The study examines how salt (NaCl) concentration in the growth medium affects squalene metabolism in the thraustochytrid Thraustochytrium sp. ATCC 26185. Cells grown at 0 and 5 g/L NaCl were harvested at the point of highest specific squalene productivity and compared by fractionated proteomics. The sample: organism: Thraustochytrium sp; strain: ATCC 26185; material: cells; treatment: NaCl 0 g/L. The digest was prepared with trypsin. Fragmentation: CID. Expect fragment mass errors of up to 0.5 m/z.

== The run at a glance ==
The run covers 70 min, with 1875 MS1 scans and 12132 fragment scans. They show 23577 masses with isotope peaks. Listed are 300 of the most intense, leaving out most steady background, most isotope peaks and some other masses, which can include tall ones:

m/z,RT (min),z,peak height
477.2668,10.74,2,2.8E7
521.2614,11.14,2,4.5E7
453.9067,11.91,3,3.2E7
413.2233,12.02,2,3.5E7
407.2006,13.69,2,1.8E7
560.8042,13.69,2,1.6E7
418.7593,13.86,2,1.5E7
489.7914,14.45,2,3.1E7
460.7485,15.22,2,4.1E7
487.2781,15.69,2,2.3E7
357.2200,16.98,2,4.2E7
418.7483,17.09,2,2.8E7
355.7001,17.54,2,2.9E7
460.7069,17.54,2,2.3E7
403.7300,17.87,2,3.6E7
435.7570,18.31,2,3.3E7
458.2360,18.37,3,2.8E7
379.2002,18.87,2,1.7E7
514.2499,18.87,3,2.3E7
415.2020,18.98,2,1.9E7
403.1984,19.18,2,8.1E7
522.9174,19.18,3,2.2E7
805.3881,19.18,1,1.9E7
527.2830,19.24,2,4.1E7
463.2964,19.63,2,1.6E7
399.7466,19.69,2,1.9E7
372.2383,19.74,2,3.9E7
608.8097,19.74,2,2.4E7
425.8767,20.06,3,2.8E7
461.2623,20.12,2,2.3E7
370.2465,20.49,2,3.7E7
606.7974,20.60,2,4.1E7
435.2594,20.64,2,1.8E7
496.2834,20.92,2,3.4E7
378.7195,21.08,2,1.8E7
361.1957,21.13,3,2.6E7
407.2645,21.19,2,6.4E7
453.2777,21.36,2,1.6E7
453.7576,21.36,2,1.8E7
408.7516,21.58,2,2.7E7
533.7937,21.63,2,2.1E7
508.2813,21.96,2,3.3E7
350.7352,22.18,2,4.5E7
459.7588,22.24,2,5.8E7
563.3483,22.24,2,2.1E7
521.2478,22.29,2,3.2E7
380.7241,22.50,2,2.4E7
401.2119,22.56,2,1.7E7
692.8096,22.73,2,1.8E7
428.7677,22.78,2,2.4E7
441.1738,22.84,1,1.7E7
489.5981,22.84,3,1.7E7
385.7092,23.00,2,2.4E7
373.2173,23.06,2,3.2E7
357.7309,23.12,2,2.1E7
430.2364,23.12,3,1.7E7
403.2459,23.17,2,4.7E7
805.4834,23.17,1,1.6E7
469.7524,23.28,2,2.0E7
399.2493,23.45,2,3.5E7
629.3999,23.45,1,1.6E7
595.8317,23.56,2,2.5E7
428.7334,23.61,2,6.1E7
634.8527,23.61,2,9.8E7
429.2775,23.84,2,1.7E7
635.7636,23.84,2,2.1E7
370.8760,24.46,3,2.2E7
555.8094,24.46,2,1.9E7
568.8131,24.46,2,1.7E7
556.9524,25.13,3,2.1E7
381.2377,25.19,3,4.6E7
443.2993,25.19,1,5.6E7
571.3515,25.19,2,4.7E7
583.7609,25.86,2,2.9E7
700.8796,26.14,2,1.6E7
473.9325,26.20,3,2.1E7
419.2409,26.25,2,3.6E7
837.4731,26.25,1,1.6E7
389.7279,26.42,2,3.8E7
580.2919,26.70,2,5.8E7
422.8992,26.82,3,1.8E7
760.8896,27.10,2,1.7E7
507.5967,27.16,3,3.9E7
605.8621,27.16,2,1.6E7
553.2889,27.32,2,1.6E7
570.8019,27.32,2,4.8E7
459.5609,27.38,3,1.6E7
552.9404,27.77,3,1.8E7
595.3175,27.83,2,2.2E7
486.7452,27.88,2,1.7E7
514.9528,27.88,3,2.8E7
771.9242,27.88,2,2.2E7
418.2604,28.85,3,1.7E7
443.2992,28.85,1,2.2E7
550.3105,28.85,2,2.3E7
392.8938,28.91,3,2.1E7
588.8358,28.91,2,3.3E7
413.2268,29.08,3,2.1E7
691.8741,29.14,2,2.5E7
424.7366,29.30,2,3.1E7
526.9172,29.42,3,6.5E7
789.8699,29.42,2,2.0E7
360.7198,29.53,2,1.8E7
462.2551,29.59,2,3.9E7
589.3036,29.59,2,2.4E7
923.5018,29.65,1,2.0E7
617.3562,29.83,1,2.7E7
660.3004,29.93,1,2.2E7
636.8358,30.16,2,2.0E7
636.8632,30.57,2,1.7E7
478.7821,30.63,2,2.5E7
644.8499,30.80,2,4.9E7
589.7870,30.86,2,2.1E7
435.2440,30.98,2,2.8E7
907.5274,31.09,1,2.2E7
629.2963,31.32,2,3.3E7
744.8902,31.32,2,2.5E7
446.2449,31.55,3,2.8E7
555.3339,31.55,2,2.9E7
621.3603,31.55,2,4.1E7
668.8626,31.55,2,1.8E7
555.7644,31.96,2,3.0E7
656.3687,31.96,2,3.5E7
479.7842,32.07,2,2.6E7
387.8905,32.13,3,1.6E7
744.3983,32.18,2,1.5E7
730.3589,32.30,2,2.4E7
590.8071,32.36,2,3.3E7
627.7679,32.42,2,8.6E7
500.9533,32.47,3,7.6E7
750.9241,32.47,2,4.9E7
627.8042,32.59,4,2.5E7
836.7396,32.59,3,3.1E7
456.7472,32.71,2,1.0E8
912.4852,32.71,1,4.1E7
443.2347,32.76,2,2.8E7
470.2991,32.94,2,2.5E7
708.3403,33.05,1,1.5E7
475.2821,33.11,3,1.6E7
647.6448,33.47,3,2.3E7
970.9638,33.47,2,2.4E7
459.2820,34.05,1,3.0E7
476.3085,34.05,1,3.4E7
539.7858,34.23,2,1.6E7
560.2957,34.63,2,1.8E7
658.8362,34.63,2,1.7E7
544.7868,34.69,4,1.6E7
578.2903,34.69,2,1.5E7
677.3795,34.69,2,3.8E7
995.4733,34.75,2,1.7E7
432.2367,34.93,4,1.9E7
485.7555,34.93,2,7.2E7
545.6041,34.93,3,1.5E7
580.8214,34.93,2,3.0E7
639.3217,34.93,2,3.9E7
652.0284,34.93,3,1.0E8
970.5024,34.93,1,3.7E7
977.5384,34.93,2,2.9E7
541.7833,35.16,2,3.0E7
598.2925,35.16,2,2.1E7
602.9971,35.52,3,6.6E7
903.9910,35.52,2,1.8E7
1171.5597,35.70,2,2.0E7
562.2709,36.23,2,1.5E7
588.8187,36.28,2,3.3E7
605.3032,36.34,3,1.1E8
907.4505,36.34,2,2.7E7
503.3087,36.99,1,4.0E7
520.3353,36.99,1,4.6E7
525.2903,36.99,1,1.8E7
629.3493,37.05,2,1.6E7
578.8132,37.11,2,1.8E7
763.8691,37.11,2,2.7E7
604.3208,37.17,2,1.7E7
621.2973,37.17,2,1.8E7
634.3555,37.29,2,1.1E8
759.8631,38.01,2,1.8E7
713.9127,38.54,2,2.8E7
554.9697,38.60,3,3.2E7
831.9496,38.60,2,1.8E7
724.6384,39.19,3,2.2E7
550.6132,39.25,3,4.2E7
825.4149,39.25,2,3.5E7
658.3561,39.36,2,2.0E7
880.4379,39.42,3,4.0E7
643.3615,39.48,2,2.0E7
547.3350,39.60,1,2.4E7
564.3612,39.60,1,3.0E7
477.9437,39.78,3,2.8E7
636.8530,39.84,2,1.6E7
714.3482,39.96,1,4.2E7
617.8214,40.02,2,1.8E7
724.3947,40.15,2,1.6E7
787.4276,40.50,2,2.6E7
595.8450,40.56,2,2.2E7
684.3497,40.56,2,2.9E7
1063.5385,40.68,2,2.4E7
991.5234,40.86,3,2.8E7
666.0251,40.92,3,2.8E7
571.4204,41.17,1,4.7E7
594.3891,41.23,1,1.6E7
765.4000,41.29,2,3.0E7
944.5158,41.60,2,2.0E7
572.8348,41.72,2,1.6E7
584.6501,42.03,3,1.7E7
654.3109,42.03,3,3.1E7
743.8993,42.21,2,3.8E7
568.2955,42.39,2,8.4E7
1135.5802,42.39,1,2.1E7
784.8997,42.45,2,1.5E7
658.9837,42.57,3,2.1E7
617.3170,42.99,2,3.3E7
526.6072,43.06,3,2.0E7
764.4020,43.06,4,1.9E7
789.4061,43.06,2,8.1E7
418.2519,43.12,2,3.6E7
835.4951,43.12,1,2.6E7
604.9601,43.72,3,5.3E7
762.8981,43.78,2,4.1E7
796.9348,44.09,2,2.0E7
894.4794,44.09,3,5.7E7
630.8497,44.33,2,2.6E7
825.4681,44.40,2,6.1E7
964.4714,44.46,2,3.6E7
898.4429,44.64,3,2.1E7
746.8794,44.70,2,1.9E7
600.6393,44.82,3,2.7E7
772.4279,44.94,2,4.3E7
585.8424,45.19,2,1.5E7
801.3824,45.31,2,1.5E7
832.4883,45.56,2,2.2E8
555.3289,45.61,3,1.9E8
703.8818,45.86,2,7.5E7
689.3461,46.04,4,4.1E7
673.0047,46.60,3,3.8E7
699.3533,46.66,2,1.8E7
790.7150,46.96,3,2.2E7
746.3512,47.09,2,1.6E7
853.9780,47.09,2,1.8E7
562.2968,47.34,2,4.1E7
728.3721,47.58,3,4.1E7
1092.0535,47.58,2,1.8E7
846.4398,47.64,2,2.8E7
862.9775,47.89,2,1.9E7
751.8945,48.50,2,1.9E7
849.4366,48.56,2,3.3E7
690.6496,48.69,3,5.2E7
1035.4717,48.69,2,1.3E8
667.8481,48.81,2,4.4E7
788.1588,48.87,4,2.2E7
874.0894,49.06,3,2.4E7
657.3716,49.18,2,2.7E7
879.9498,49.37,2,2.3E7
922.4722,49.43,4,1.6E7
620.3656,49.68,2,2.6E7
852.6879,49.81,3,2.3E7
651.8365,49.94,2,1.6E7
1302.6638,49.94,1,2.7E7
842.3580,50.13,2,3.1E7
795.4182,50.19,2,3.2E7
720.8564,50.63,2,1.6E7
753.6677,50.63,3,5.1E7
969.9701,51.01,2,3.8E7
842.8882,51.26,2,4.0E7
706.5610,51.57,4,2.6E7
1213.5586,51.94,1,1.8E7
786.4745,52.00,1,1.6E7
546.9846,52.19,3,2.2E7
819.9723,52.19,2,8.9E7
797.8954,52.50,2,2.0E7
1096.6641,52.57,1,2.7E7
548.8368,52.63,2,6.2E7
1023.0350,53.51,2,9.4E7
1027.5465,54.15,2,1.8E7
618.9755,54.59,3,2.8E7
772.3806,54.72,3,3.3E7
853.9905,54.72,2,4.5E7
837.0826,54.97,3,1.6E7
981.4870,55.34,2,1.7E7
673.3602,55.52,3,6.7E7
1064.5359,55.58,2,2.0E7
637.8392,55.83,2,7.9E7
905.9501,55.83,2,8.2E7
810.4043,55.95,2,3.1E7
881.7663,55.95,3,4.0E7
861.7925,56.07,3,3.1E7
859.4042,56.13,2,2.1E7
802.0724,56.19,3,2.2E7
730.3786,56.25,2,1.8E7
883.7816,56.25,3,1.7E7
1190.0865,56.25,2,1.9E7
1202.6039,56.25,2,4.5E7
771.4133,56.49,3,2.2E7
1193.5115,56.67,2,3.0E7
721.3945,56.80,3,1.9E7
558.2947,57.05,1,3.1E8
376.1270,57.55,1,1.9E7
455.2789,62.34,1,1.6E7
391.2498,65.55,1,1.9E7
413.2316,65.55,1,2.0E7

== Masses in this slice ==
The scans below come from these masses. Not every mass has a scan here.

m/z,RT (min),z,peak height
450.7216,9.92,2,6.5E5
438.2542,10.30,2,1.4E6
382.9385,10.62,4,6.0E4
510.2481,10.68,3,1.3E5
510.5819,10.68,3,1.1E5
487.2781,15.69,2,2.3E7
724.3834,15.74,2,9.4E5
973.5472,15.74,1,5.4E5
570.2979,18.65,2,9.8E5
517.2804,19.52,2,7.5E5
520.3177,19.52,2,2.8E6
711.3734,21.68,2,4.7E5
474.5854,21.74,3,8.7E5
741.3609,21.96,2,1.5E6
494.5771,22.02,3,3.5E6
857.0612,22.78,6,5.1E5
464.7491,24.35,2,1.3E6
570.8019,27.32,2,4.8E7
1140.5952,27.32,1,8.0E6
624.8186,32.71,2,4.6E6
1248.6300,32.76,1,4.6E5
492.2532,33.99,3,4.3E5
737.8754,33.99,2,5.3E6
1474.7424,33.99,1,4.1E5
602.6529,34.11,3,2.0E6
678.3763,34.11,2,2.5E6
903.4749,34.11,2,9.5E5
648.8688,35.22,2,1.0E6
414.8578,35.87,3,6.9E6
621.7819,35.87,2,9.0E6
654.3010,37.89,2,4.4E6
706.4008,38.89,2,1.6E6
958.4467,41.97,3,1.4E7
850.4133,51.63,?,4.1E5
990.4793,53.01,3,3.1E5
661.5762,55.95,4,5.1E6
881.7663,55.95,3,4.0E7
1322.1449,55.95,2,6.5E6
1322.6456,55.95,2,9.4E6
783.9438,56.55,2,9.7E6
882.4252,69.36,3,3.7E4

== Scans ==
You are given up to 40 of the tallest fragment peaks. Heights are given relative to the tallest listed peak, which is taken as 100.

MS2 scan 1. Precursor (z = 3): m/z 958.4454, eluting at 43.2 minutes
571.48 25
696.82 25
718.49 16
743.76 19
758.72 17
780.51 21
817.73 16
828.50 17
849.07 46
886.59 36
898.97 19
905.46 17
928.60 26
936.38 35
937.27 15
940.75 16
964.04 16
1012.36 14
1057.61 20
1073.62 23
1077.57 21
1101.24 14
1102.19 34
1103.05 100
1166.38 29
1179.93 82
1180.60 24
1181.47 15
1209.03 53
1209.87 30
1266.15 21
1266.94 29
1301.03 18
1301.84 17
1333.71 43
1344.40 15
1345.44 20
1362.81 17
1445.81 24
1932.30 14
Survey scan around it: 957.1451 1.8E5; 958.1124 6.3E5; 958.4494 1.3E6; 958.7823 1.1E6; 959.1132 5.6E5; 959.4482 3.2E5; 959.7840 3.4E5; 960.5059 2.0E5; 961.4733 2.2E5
Likeliest peptide: ANGVDGGVAVLC[Carbamidomethyl]QGEGPVVGDAM[Oxidation]C[Carbamidomethyl]RDPR as its M+1 isotope (0.45); or AN[Deamidated]GVDGGVAVLC[Carbamidomethyl]QGEGPVVGDAM[Oxidation]C[Carbamidomethyl]RDPR (0.30); or none of these (0.25)
Deamidation and a 13C precursor both add about 1 Da.
Assignments for the first candidate: 571.48 is b7, 936.38 is b11-NH3, 937.27 is b11-NH3 isotope, 1012.36 is b22²⁺, 1057.61 is y19-H2O²⁺, 1102.19 is y20²⁺, 1179.93 is y22²⁺, 1209.03 is y23²⁺, 1266.15 is y24²⁺, 1301.03 is b26²⁺, 1344.40 is y26²⁺, 1445.81 is y13

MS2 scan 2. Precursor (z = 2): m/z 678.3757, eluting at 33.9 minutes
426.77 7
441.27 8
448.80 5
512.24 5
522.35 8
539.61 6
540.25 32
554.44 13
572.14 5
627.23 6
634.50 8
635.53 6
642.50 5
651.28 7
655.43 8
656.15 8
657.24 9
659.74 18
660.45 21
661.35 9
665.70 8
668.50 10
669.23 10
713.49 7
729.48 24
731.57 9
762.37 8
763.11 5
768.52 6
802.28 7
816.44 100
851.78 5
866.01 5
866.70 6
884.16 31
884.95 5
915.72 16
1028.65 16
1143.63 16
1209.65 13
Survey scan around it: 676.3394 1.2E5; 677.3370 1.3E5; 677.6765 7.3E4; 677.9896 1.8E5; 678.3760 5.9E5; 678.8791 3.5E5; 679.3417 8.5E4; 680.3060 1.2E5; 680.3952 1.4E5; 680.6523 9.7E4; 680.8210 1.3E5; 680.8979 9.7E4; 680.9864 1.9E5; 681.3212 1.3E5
Likeliest peptide: VIDLVSPQEEVK (0.95)
Assignments: 441.27 is b4, 522.35 is b5-H2O, 540.25 is b5, 669.23 is precursor-H2O²⁺, 729.48 is y6, 816.44 is y7, 1028.65 is y9, 1143.63 is y10, 1209.65 is b11

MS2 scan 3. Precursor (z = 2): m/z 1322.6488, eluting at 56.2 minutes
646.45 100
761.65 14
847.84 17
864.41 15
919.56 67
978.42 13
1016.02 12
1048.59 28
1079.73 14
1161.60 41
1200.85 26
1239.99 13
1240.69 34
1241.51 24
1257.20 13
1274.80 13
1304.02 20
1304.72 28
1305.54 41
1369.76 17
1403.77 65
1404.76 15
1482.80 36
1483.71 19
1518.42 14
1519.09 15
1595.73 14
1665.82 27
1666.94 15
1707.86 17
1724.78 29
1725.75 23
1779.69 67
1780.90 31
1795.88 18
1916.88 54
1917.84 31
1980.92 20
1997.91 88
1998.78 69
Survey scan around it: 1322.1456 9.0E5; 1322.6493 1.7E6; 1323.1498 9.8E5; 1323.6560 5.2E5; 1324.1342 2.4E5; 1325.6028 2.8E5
Likeliest peptide: IENEAGLHNFDEILEASDGIMVAR as its M+1 isotope (0.99)
Assignments: 646.45 is y6, 761.65 is y7, 864.41 is b8, 919.56 is y9, 978.42 is b9, 1048.59 is y10, 1079.73 is y20²⁺, 1161.60 is y11, 1240.69 is b11, 1241.51 is b11 isotope, 1274.80 is y12, 1369.76 is b12, 1403.77 is y13, 1404.76 is y13 isotope, 1482.80 is b13, 1483.71 is b13 isotope, 1595.73 is b14, 1665.82 is y15, 1666.94 is y15 isotope, 1707.86 is b15-NH3, 1724.78 is b15, 1725.75 is b15 isotope, 1779.69 is y16, 1795.88 is b16, 1916.88 is y17, 1917.84 is y17 isotope, 1980.92 is b18-NH3, 1997.91 is b18, 1998.78 is b18 isotope

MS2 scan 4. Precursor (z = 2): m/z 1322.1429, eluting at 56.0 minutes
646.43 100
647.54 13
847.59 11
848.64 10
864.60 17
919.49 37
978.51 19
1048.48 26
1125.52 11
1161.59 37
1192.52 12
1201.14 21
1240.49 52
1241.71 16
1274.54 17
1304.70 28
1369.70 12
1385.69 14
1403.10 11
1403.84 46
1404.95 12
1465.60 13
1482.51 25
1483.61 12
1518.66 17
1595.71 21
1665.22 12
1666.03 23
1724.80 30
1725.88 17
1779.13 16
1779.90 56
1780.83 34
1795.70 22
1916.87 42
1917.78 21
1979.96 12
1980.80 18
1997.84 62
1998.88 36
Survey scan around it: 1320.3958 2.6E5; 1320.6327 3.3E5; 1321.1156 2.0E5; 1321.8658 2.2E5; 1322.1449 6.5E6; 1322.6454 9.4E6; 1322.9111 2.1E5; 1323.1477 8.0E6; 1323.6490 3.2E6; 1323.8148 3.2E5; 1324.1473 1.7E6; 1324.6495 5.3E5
Likeliest peptide: IENEAGLHNFDEILEASDGIMVAR (0.99)
Assignments: 646.43 is y6, 647.54 is y6 isotope, 864.60 is b8, 919.49 is y9, 978.51 is b9, 1048.48 is y10, 1125.52 is b10, 1161.59 is y11, 1201.14 is y22²⁺, 1240.49 is b11, 1274.54 is y12, 1369.70 is b12, 1385.69 is y13-H2O, 1403.84 is y13, 1404.95 is y13 isotope, 1465.60 is b13-NH3, 1482.51 is b13, 1483.61 is b13 isotope, 1518.66 is y14, 1595.71 is b14, 1666.03 is y15, 1724.80 is b15, 1725.88 is b15 isotope, 1779.90 is y16, 1780.83 is y16 isotope, 1795.70 is b16, 1916.87 is y17, 1917.78 is y17 isotope, 1979.96 is b18-H2O, 1980.80 is b18-NH3, 1997.84 is b18, 1998.88 is b18 isotope

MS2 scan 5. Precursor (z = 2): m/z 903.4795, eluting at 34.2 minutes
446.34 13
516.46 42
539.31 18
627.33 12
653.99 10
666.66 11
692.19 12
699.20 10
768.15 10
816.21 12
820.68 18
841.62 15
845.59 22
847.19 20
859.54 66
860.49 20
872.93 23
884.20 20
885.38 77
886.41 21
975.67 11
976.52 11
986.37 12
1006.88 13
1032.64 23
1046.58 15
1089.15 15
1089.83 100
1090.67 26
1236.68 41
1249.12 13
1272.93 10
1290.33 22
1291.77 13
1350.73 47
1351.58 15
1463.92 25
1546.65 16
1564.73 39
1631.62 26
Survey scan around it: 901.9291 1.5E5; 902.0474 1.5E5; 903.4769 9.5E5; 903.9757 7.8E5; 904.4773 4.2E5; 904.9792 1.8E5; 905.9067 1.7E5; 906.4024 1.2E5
Likeliest peptide: LKTLNFGGSQEDVIER (0.99)
Assignments: 516.46 is y4, 847.19 is y15²⁺, 975.67 is y8, 1032.64 is y9, 1046.58 is b10, 1089.83 is y10, 1090.67 is y10 isotope, 1236.68 is y11, 1350.73 is y12, 1351.58 is y12 isotope, 1463.92 is y13, 1564.73 is y14

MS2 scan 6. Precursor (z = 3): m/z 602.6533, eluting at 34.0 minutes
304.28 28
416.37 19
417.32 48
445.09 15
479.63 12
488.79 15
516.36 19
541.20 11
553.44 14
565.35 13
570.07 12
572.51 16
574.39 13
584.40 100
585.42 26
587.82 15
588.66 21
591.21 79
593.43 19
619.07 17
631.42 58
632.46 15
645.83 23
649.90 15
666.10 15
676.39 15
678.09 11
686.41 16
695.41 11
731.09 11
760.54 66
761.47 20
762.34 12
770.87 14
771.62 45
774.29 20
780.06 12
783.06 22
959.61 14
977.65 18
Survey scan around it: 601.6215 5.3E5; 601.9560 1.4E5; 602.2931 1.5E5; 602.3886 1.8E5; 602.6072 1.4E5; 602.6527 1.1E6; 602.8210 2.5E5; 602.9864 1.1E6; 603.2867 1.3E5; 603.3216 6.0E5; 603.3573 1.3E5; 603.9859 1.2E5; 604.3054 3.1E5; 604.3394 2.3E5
Likeliest peptide: LKTLNFGGSQEDVIER (0.99)
Assignments: 304.28 is y2, 416.37 is b8²⁺, 417.32 is y3, 516.36 is y4, 553.44 is b5-NH3, 565.35 is y15³⁺, 588.66 is b11²⁺, 619.07 is y11²⁺, 631.42 is y5, 632.46 is y5 isotope, 645.83 is b12²⁺, 686.41 is b13-H2O²⁺, 695.41 is b13²⁺, 760.54 is y6, 761.47 is y6 isotope, 783.06 is y14²⁺

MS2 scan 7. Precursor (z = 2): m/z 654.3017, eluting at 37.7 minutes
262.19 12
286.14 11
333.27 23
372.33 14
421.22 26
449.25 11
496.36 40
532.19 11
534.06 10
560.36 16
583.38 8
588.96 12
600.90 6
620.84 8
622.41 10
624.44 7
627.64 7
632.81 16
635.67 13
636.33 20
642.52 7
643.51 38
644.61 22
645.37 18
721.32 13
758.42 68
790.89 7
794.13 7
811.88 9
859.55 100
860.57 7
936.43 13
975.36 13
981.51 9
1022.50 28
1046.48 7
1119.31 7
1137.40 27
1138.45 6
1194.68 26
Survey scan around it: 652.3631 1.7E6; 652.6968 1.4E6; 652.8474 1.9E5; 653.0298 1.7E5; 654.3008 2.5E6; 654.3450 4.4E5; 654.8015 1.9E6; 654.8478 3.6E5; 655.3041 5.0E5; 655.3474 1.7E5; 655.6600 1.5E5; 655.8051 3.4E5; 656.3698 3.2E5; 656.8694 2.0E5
Likeliest peptide: IGDYTDFYASR (0.99)
Assignments: 262.19 is y2, 286.14 is b3, 333.27 is y3, 421.22 is a4, 449.25 is b4, 496.36 is y4, 532.19 is b5-H2O, 560.36 is y9-H2O²⁺, 588.96 is y10-H2O²⁺, 643.51 is y5, 758.42 is y6, 859.55 is y7, 860.57 is y7 isotope, 975.36 is b8, 1022.50 is y8, 1046.48 is b9, 1137.40 is y9, 1138.45 is y9 isotope, 1194.68 is y10

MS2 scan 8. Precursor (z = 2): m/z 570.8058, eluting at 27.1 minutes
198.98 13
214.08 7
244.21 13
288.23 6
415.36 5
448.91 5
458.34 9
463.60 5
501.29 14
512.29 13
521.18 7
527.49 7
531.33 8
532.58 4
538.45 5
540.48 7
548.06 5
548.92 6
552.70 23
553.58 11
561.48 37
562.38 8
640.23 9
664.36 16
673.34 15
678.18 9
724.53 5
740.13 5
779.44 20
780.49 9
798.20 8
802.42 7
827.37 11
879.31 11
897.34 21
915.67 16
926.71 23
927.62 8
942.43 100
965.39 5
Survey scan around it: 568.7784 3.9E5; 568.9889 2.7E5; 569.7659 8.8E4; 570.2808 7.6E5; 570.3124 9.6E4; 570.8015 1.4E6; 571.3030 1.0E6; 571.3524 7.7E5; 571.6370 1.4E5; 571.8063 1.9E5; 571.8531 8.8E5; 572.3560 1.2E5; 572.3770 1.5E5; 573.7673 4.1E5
Likeliest peptide: VVDYYGTVPK (0.99)
Assignments: 198.98 is b2, 244.21 is y2, 501.29 is y5, 512.29 is y9-H2O²⁺, 521.18 is y9²⁺, 561.48 is precursor-H2O²⁺, 640.23 is b5, 664.36 is y6, 798.20 is b7, 827.37 is y7, 879.31 is b8-H2O, 897.34 is b8, 942.43 is y8

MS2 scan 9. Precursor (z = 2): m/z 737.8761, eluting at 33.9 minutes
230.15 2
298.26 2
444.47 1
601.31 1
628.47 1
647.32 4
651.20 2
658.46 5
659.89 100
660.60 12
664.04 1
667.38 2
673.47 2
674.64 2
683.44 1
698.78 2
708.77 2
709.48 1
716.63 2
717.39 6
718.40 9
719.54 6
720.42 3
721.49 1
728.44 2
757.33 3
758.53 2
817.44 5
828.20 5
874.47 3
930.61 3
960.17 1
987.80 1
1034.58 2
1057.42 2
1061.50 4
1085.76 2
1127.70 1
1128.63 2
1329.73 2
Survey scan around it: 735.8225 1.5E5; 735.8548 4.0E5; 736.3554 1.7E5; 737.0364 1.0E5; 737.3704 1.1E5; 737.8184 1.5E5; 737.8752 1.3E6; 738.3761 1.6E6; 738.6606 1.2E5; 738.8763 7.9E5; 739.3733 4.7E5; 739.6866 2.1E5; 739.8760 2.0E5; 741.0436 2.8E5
Likeliest peptide: GVPC[Carbamidomethyl]MIVANDATVK (0.99)
Assignments: 647.32 is y6, 658.46 is b6, 659.89 is y12²⁺, 718.40 is y7, 719.54 is y7 isotope, 757.33 is b7, 817.44 is y8, 828.20 is b8, 930.61 is y9, 1061.50 is y10, 1128.63 is b11

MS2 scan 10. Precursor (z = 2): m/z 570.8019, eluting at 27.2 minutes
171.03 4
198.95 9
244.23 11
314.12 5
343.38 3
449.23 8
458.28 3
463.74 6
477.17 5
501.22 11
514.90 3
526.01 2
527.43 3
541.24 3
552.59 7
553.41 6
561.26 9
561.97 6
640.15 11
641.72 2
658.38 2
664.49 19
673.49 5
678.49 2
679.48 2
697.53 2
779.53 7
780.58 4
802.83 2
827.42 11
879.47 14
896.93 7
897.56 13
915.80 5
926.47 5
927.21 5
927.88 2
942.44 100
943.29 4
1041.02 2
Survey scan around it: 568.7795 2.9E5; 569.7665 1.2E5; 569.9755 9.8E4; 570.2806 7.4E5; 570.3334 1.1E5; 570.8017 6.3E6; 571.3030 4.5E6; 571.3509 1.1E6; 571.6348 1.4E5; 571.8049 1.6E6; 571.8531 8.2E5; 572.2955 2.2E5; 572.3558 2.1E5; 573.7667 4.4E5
The same precursor as scan 8 and at about the same time. The peaks in common include scan 8's b2, b5, b8, y2, y5, y6, y7 and y8.
Likeliest peptide: VVDYYGTVPK (0.99)
Assignments: 171.03 is a2, 198.95 is b2, 244.23 is y2, 314.12 is b3, 343.38 is y3, 449.23 is a4, 477.17 is b4, 501.22 is y5, 561.97 is precursor-H2O²⁺, 640.15 is b5, 664.49 is y6, 827.42 is y7, 879.47 is b8-H2O, 897.56 is b8, 942.44 is y8, 943.29 is y8 isotope

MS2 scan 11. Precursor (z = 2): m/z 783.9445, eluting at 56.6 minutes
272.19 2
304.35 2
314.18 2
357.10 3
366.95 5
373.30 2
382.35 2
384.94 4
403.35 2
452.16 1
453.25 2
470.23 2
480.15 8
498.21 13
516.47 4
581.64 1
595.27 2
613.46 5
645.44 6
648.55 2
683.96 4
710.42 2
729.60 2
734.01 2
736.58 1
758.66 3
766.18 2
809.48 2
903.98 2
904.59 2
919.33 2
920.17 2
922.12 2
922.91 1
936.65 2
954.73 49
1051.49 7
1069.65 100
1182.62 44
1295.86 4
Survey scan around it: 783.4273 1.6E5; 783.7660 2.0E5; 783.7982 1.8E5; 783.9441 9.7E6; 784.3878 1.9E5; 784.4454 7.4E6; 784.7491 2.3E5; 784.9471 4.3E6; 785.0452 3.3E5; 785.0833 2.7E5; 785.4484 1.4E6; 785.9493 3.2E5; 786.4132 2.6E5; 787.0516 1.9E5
Likeliest peptide: EAALIDPVLELVER (0.99)
Assignments: 272.19 is b3, 304.35 is y2, 357.10 is a4, 403.35 is y3, 480.15 is b5-H2O, 498.21 is b5, 516.47 is y4, 595.27 is b6-H2O, 613.46 is b6, 645.44 is y5, 648.55 is y11²⁺, 683.96 is y12²⁺, 710.42 is b7, 758.66 is y6, 809.48 is b8, 954.73 is y8, 1069.65 is y9, 1182.62 is y10, 1295.86 is y11

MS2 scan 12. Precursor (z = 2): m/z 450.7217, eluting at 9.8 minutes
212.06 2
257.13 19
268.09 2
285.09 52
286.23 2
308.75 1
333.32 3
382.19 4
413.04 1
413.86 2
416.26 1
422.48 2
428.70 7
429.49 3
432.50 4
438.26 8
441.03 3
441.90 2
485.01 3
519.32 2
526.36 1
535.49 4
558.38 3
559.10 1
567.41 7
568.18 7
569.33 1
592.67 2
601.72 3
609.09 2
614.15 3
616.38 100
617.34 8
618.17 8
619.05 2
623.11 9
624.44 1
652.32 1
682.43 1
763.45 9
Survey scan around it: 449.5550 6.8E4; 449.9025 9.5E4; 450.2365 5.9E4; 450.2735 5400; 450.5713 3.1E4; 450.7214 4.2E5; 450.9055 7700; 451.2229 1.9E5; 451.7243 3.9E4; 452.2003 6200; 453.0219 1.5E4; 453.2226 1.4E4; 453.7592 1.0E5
Likeliest peptide: HFPGESAR (0.95)
Assignments: 257.13 is a2, 285.09 is b2, 333.32 is y3, 519.32 is y5, 568.18 is b5, 569.33 is b5 isotope, 616.38 is y6, 617.34 is y6 isotope, 763.45 is y7

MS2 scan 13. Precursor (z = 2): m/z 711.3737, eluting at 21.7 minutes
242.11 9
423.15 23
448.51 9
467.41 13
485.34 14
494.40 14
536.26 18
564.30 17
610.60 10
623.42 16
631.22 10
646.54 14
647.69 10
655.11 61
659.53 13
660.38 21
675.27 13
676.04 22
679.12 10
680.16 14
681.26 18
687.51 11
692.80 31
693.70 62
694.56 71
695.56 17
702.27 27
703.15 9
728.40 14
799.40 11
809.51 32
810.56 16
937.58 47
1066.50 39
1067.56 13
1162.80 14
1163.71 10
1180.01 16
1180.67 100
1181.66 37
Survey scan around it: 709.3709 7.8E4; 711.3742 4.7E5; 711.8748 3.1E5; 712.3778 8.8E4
Likeliest peptide: IKNEQDASLTFR (0.99)
Assignments: 242.11 is b2, 423.15 is y3, 467.41 is b4-H2O, 485.34 is b4, 536.26 is y4, 623.42 is y5, 655.11 is y11²⁺, 694.56 is y6, 695.56 is y6 isotope, 702.27 is precursor-H2O²⁺, 728.40 is b6, 799.40 is b7, 809.51 is y7, 810.56 is y7 isotope, 937.58 is y8, 1066.50 is y9, 1067.56 is y9 isotope, 1180.67 is y10, 1181.66 is y10 isotope

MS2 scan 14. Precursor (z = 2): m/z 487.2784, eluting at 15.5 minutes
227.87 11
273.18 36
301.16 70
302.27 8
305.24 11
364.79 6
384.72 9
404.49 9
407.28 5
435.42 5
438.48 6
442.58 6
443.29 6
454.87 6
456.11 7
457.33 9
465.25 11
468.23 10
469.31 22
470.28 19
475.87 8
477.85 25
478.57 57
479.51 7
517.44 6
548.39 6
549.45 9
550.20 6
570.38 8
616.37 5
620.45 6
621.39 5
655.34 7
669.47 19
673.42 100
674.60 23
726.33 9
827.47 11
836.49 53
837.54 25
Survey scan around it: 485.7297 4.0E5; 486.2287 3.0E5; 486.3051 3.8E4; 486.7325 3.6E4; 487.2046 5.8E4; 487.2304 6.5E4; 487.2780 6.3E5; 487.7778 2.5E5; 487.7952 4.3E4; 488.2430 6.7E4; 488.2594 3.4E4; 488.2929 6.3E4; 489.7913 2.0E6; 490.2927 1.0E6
Likeliest peptide: HYGVLVGTK (0.99)
Assignments: 273.18 is a2, 301.16 is b2, 305.24 is y3, 404.49 is y4, 457.33 is b4, 478.57 is precursor-H2O²⁺, 517.44 is y5, 570.38 is b5, 616.37 is y6, 669.47 is b6, 673.42 is y7, 674.60 is y7 isotope, 726.33 is b7, 827.47 is b8, 836.49 is y8, 837.54 is y8 isotope

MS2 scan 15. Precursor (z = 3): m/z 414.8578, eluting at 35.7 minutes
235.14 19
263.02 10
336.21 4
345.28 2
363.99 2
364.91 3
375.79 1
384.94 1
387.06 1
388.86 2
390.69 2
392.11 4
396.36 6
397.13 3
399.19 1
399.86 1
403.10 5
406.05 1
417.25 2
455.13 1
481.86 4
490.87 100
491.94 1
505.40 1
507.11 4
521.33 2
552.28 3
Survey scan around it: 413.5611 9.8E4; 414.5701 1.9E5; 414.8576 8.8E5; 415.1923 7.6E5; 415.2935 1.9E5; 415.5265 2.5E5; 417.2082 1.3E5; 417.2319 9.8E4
Likeliest peptide: DFFGSHTFER (0.99)
Assignments: 235.14 is a2, 263.02 is b2, 345.28 is y5²⁺, 392.11 is b3-H2O, 417.25 is y7²⁺, 490.87 is y8²⁺, 552.28 is y4

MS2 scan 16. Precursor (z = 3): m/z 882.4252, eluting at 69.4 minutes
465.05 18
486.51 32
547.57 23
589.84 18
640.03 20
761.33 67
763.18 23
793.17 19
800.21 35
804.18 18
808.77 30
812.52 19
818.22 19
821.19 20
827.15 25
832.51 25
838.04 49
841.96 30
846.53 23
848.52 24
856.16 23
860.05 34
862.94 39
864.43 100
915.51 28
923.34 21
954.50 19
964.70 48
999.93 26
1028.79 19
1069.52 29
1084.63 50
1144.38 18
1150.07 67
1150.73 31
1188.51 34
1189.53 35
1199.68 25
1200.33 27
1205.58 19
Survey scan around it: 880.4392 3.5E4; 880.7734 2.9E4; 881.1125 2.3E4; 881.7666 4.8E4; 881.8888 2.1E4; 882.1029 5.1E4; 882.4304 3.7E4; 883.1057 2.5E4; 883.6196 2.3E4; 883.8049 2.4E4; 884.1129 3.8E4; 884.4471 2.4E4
Likeliest peptide: IENEAGLHNFDEILEASDGIMVAR as its M+2 isotope (0.70); or IENEAGLHN[Deamidated]FDEILEASDGIMVAR as its M+1 isotope (0.15); or none of these (0.15)
Deamidation and a 13C precursor both add about 1 Da.
Assignments for the first candidate: 640.03 is y17³⁺, 761.33 is y7, 763.18 is y21³⁺, 846.53 is b8-H2O, 848.52 is y8, 862.94 is b15²⁺, 864.43 is b8, 999.93 is b18²⁺, 1084.63 is b20²⁺, 1144.38 is y21²⁺, 1150.07 is b21²⁺, 1199.68 is b22²⁺

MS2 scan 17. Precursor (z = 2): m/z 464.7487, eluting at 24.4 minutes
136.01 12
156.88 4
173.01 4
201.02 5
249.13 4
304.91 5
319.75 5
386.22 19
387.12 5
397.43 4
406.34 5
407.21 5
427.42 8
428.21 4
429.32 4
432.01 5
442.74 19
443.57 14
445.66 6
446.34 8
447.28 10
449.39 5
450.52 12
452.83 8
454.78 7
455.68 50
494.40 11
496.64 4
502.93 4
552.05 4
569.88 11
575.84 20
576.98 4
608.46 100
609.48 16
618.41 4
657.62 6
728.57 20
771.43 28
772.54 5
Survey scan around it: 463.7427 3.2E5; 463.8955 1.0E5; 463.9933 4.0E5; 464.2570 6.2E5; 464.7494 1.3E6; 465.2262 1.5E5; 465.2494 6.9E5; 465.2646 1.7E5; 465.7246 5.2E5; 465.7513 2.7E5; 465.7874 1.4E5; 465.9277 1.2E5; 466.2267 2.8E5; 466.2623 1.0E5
Likeliest peptide: RYGVMFR (0.25); or none of these (0.75)
Assignments: 136.01 is imm(Y), 455.68 is precursor-H2O²⁺

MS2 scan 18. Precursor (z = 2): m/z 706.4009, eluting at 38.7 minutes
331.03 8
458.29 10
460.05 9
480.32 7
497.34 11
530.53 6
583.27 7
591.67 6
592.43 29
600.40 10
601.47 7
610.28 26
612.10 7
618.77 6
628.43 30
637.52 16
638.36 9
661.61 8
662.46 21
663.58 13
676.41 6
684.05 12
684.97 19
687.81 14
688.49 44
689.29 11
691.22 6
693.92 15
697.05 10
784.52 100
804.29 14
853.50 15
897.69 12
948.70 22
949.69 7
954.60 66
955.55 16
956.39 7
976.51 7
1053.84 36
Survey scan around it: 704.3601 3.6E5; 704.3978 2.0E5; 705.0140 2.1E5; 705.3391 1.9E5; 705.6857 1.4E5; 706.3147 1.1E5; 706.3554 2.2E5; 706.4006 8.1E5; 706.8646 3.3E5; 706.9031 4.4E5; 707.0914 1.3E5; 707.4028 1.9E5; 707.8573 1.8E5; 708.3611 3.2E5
Likeliest peptide: STGIVGLPVVENAR (0.99)
Assignments: 458.29 is b5, 497.34 is b6-H2O, 628.43 is b7, 784.52 is y7, 897.69 is y8, 954.60 is y9, 955.55 is y9 isotope, 1053.84 is y10

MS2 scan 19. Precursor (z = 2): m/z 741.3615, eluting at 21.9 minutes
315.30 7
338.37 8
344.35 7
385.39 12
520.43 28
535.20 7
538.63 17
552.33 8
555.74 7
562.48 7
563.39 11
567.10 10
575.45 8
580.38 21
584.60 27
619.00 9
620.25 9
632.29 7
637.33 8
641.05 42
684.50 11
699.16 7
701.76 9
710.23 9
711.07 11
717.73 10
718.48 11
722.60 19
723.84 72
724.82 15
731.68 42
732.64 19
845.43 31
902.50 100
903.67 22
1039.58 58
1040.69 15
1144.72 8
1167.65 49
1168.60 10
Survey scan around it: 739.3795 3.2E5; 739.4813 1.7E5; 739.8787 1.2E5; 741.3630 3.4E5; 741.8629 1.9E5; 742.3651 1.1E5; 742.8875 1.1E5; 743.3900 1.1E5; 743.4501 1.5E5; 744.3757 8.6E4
Likeliest peptide: NSIGAHGGSYSIYR (0.99)
Assignments: 315.30 is b3, 338.37 is y2, 344.35 is a4, 520.43 is y9²⁺ or y4-H2O, 552.33 is a6, 555.74 is y10²⁺, 562.48 is b6-H2O, 563.39 is b6-NH3, 575.45 is y11-H2O²⁺, 580.38 is b6, 584.60 is y11²⁺, 637.33 is b7, 641.05 is y12²⁺, 684.50 is y13²⁺ or y5-NH3, 845.43 is y7, 902.50 is y8, 903.67 is y8 isotope, 1039.58 is y9, 1040.69 is y9 isotope, 1144.72 is b12, 1167.65 is y11, 1168.60 is y11 isotope

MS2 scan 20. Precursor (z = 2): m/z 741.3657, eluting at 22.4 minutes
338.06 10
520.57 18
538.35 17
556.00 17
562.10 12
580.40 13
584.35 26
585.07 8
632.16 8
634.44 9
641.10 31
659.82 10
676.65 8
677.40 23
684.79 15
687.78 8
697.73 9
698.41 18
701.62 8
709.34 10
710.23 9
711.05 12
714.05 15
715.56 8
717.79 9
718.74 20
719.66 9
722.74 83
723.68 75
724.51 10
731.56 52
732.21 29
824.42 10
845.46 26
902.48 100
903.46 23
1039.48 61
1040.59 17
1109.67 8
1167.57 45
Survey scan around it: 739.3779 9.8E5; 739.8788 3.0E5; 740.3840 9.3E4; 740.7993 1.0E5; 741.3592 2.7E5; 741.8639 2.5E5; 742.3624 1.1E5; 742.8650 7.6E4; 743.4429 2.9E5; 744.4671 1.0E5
Same precursor as scan 19. The peaks in common include that scan's b6, y7, y8, y9, y10²⁺, y11, y11²⁺ and y12²⁺.
Likeliest peptide: NSIGAHGGSYSIYR (0.99)
Assignments: 520.57 is y9²⁺, 538.35 is y4, 556.00 is y10²⁺, 580.40 is b6, 584.35 is y11²⁺, 641.10 is y12²⁺, 677.40 is b8-NH3, 701.62 is y5, 732.21 is precursor-H2O²⁺, 845.46 is y7, 902.48 is y8, 903.46 is y8 isotope, 1039.48 is y9, 1040.59 is y9 isotope, 1167.57 is y11

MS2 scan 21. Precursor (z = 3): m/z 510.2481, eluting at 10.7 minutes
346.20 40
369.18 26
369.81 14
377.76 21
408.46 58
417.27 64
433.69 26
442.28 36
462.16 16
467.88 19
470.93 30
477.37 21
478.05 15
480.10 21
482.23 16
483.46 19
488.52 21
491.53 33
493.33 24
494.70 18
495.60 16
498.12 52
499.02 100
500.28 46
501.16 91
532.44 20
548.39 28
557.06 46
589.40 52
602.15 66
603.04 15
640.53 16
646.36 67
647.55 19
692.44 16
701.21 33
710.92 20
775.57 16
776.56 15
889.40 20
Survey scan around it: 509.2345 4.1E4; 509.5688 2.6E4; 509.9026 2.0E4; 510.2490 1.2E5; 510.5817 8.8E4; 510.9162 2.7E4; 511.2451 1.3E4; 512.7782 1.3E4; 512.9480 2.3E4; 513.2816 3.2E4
Likeliest peptide: KLNHFNEGGDAGNR (0.99)
Assignments: 346.20 is y3, 377.76 is b6²⁺, 417.27 is y4, 442.28 is b7²⁺, 467.88 is y13³⁺, 470.93 is b8²⁺, 493.33 is b4, 557.06 is b10²⁺, 589.40 is y6, 640.53 is b5, 646.36 is y7, 647.55 is y7 isotope, 701.21 is y13²⁺, 889.40 is y9

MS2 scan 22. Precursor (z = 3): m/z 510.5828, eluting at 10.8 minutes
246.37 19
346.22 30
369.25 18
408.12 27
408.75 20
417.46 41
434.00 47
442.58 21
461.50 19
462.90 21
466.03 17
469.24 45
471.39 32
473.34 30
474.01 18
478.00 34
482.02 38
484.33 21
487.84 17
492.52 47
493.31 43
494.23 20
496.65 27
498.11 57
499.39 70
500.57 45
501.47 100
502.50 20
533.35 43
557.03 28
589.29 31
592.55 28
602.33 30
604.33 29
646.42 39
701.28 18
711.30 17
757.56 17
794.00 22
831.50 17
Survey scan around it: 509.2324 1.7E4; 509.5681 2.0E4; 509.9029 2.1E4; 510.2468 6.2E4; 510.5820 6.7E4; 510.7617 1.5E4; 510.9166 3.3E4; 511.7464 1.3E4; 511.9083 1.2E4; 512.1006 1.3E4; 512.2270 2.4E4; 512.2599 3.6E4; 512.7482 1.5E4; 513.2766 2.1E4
Likeliest peptide: KLNHFNEGGDAGNR as its M+1 isotope (0.55); or KLN[Deamidated]HFNEGGDAGNR (0.30); or KLNHFN[Deamidated]EGGDAGNR (0.15)
Deamidation and a 13C precursor both add about 1 Da.
Assignments for the first candidate: 346.22 is y3, 442.58 is b7²⁺, 499.39 is b9²⁺, 557.03 is b10²⁺, 589.29 is y6, 592.55 is b11²⁺, 646.42 is y7, 701.28 is y13²⁺

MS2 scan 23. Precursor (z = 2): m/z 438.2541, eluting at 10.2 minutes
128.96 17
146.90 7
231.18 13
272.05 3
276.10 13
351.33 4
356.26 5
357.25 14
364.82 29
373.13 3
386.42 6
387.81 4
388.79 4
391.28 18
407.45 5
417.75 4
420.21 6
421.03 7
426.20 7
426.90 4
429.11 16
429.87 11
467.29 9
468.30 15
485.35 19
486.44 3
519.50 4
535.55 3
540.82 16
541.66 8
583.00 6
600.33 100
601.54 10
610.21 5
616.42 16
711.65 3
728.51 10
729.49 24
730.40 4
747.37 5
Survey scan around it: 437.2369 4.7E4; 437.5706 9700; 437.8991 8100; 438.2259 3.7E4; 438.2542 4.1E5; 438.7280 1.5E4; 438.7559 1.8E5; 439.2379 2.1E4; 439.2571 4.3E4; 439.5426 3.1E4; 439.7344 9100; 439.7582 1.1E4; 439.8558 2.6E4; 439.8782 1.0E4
Likeliest peptide: FQDKPLK (0.99)
Assignments: 128.96 is y1-H2O, 276.10 is b2, 357.25 is y3, 364.82 is y6²⁺, 373.13 is b3-H2O, 391.28 is b3, 429.11 is precursor-H2O²⁺, 468.30 is y4-NH3, 485.35 is y4, 486.44 is y4 isotope, 600.33 is y5, 616.42 is b5, 728.51 is y6, 729.49 is b6, 730.40 is b6 isotope

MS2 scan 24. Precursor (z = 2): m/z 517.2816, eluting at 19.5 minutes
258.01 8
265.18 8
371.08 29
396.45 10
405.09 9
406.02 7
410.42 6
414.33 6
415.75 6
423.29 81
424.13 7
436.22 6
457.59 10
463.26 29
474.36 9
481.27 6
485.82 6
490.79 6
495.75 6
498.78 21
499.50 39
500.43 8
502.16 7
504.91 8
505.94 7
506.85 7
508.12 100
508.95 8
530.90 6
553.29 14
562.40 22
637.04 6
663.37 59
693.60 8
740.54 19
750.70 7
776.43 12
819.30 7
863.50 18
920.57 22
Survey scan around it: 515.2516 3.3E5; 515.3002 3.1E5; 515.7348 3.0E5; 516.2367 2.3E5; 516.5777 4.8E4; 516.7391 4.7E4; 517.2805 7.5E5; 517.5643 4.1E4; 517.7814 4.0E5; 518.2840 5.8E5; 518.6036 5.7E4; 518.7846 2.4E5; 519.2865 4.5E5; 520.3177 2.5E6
Likeliest peptide: IGSITVGDGSK (0.99)
Assignments: 423.29 is y9-H2O²⁺, 463.26 is y5, 508.12 is precursor-H2O²⁺, 553.29 is b6-H2O, 562.40 is y6, 663.37 is y7, 776.43 is y8, 863.50 is y9, 920.57 is y10

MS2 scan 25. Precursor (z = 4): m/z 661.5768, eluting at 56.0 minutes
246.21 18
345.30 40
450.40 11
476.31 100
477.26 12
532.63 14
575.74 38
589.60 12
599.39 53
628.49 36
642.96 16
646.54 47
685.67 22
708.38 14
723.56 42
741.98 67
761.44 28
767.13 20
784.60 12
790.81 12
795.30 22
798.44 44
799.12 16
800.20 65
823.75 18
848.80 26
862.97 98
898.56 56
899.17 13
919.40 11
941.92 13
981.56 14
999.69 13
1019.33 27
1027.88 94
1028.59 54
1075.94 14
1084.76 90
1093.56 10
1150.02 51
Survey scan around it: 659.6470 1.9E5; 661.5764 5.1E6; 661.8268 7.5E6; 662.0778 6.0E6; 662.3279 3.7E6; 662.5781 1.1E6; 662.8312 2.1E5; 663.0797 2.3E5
Likeliest peptide: IENEAGLHNFDEILEASDGIMVAR (0.90)
Assignments: 246.21 is y2, 345.30 is y3, 476.31 is y4, 477.26 is y4 isotope, 589.60 is y5, 628.49 is y6-H2O, 646.54 is y6, 685.67 is b12²⁺, 741.98 is b13²⁺, 761.44 is y7, 798.44 is b14²⁺, 862.97 is b15²⁺, 898.56 is b16²⁺, 919.40 is y9, 941.92 is b17²⁺, 999.69 is b18²⁺, 1027.88 is b19²⁺, 1084.76 is b20²⁺, 1150.02 is b21²⁺

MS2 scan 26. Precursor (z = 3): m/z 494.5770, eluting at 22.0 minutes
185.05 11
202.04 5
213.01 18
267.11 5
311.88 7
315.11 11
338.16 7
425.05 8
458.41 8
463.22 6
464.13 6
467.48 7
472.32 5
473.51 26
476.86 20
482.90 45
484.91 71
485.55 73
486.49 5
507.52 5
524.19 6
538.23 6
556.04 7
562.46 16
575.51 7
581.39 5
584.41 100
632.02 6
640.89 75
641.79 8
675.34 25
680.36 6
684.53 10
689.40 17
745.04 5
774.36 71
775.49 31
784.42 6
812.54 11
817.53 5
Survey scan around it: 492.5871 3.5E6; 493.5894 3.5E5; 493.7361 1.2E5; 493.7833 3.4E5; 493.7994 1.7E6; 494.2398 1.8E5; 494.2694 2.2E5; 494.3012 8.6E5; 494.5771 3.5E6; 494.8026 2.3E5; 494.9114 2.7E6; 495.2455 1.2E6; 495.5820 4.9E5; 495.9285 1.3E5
Same neutral mass as scan 19, in a different charge state and at about the same time. Shared peaks include scan 19's b3, y2, y10²⁺, y11²⁺ and y12²⁺.
Likeliest peptide: NSIGAHGGSYSIYR (0.90)
Assignments: 185.05 is b2-NH3, 202.04 is b2, 315.11 is b3, 338.16 is y2, 538.23 is y4, 556.04 is y10²⁺, 562.46 is b6-H2O, 584.41 is y11²⁺, 640.89 is y12²⁺, 675.34 is y13-H2O²⁺, 684.53 is y13²⁺

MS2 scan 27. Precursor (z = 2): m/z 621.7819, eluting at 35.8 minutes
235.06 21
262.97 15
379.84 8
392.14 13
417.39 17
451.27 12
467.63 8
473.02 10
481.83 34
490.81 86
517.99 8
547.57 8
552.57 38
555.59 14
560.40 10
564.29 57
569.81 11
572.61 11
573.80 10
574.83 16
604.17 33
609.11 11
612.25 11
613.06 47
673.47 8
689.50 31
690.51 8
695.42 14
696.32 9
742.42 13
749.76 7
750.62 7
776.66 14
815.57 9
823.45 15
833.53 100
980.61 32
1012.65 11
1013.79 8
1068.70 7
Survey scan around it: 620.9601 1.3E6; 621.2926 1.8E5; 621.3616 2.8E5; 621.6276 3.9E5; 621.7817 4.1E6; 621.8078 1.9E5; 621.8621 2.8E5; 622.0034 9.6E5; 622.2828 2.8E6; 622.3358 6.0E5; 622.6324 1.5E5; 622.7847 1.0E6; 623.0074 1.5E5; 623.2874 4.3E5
Same neutral mass as scan 15, at another charge and at about the same time. The peaks in common include scan 15's y4, y7²⁺ and y8²⁺.
Likeliest peptide: DFFGSHTFER (0.99)
Assignments: 235.06 is a2, 392.14 is b3-H2O, 417.39 is y7²⁺, 451.27 is y3, 490.81 is y8²⁺, 552.57 is y4, 555.59 is y9-H2O²⁺, 564.29 is y9²⁺, 613.06 is precursor-H2O²⁺, 673.47 is b6-H2O, 689.50 is y5, 690.51 is y5 isotope, 776.66 is y6, 815.57 is y7-H2O, 833.53 is y7, 980.61 is y8, 1068.70 is b9

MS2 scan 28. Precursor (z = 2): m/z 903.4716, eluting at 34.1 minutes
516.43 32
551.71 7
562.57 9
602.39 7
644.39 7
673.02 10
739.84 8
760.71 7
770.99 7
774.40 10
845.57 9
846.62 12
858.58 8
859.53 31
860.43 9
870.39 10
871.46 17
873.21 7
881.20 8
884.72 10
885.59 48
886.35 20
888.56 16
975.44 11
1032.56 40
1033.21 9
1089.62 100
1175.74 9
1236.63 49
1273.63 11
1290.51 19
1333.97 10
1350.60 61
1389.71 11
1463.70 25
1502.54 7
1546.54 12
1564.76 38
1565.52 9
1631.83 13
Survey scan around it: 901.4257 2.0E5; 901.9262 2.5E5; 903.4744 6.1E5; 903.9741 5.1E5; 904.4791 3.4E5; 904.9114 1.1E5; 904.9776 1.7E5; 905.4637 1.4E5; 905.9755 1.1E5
Same precursor as scan 5 and at about the same time. Recurring here: that scan's y4, y8, y9, y10, y11, y12, y13 and y14.
Likeliest peptide: LKTLNFGGSQEDVIER (0.99)
Assignments: 516.43 is y4, 774.40 is b7, 870.39 is y7-H2O, 871.46 is y7-NH3, 888.56 is y7, 975.44 is y8, 1032.56 is y9, 1089.62 is y10, 1175.74 is b11, 1236.63 is y11, 1273.63 is b12-NH3, 1290.51 is b12, 1350.60 is y12, 1389.71 is b13, 1463.70 is y13, 1564.76 is y14, 1631.83 is b15

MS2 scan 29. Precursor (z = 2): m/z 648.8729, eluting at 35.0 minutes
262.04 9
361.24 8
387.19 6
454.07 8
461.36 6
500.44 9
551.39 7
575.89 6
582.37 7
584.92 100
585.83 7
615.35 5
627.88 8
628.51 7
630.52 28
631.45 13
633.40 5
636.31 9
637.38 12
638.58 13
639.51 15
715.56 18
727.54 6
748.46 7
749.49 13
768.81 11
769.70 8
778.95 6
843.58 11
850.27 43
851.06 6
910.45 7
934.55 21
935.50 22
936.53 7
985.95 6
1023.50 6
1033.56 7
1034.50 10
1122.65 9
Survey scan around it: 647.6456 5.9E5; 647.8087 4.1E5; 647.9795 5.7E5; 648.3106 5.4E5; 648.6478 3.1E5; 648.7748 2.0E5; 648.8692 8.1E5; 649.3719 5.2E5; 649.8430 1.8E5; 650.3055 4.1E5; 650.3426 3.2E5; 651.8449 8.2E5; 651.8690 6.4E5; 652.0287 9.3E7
Likeliest peptide: GAPDLQSGALIVR (0.99)
Assignments: 387.19 is y3, 454.07 is b5, 500.44 is y4, 575.89 is y11-H2O²⁺, 582.37 is b6, 584.92 is y11²⁺, 628.51 is y6, 715.56 is y7, 843.58 is y8, 910.45 is b10, 1023.50 is b11, 1122.65 is b12

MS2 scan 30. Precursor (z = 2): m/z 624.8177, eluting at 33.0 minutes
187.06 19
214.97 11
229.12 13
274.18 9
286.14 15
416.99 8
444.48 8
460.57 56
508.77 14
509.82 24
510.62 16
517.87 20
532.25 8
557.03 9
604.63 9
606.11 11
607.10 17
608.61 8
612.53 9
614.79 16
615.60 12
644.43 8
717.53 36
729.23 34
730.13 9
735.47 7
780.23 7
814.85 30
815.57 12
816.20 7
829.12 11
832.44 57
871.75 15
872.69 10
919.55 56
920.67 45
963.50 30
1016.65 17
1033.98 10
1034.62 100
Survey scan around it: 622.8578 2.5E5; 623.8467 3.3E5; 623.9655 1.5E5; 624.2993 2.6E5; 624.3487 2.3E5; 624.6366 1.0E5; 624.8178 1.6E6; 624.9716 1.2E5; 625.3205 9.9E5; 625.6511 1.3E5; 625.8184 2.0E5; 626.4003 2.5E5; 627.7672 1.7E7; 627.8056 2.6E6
Likeliest peptide: TIAMDGTDGLVR (0.99)
Assignments: 187.06 is a2, 214.97 is b2, 274.18 is y2, 286.14 is b3, 416.99 is y8²⁺ or b4, 444.48 is y4, 517.87 is y10²⁺, 532.25 is b5, 717.53 is y7, 832.44 is y8, 963.50 is y9, 1034.62 is y10

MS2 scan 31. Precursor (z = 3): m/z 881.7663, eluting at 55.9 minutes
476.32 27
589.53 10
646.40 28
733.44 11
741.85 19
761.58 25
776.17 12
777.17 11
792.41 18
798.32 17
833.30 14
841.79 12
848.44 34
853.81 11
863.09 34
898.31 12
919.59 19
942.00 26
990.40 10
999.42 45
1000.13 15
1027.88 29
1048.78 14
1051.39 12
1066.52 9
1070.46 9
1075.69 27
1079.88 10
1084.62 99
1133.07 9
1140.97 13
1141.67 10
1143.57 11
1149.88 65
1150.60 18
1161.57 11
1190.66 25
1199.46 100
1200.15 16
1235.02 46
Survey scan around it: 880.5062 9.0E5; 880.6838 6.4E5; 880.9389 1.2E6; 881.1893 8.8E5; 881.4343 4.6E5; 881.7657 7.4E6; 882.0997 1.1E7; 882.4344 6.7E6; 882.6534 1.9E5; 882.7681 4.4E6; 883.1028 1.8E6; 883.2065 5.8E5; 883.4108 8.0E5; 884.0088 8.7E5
Same neutral mass as scan 25, at another charge and at about the same time. Shared peaks include scan 25's b18²⁺, b20²⁺, b21²⁺, y4, y5, y6, y7 and y9.
Likeliest peptide: IENEAGLHNFDEILEASDGIMVAR (0.99)
Assignments: 476.32 is y4, 589.53 is y5, 646.40 is y6, 741.85 is b13²⁺, 761.58 is y7, 798.32 is b14²⁺, 848.44 is y8, 863.09 is b15²⁺, 919.59 is y9, 942.00 is b17²⁺, 999.42 is b18²⁺, 1048.78 is y10, 1075.69 is b20-H2O²⁺, 1079.88 is y20²⁺, 1084.62 is b20²⁺, 1149.88 is b21²⁺, 1161.57 is y11, 1190.66 is b22-H2O²⁺, 1199.46 is b22²⁺, 1235.02 is b23²⁺

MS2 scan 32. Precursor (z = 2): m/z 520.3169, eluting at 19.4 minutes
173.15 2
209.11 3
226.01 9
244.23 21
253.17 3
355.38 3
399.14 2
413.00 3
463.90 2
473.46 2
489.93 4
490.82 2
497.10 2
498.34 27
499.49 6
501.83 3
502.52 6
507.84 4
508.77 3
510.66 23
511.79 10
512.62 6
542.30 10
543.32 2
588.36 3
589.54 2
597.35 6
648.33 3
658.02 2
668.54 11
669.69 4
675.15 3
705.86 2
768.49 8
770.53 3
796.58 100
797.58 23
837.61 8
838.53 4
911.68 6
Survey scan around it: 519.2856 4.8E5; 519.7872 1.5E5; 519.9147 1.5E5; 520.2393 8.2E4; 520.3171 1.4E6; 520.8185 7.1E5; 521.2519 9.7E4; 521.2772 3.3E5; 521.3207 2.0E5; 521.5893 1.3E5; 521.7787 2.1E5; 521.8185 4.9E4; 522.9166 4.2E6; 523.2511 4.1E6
Likeliest peptide: LRIDVAQPK (0.99)
Assignments: 244.23 is y2, 253.17 is b2-NH3, 463.90 is y8²⁺, 498.34 is b4, 499.49 is b4 isotope, 542.30 is y5, 543.32 is y5 isotope, 597.35 is b5, 668.54 is b6, 669.69 is b6 isotope, 768.49 is a7, 770.53 is y7, 796.58 is b7, 797.58 is b7 isotope

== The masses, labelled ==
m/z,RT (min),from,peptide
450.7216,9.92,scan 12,HFPGESAR
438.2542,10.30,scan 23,FQDKPLK
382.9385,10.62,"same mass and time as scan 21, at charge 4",KLNHFNEGGDAGNR
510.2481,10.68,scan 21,KLNHFNEGGDAGNR
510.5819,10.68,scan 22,KLNHFNEGGDAGNR as its M+1 isotope (uncertain)
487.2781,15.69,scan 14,HYGVLVGTK
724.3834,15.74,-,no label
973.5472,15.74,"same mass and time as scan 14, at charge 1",HYGVLVGTK
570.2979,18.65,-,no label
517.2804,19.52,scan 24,IGSITVGDGSK
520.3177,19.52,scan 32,LRIDVAQPK
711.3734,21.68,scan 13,IKNEQDASLTFR
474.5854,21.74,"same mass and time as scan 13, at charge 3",IKNEQDASLTFR
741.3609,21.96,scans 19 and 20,NSIGAHGGSYSIYR
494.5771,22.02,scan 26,NSIGAHGGSYSIYR
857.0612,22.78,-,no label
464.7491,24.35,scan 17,RYGVMFR (only a guess)
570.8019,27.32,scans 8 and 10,VVDYYGTVPK
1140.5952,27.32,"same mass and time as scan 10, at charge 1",VVDYYGTVPK
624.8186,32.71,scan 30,TIAMDGTDGLVR
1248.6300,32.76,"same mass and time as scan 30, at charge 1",TIAMDGTDGLVR
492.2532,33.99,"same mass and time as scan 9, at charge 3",GVPC[Carbamidomethyl]MIVANDATVK
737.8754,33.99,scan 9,GVPC[Carbamidomethyl]MIVANDATVK
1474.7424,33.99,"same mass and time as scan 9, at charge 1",GVPC[Carbamidomethyl]MIVANDATVK
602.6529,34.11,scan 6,LKTLNFGGSQEDVIER
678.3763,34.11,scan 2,VIDLVSPQEEVK
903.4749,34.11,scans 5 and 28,LKTLNFGGSQEDVIER
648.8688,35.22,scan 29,GAPDLQSGALIVR
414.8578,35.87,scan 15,DFFGSHTFER
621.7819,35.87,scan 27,DFFGSHTFER
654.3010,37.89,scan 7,IGDYTDFYASR
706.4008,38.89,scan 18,STGIVGLPVVENAR
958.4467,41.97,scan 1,ANGVDGGVAVLC[Carbamidomethyl]QGEGPVVGDAM[Oxidation]C[Carbamidomethyl]RDPR as its M+1 isotope (only a guess)
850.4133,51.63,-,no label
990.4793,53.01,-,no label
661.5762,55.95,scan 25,IENEAGLHNFDEILEASDGIMVAR
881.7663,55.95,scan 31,IENEAGLHNFDEILEASDGIMVAR
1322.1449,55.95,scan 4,IENEAGLHNFDEILEASDGIMVAR
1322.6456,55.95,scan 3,IENEAGLHNFDEILEASDGIMVAR as its M+1 isotope
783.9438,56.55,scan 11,EAALIDPVLELVER
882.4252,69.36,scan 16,IENEAGLHNFDEILEASDGIMVAR as its M+2 isotope (uncertain)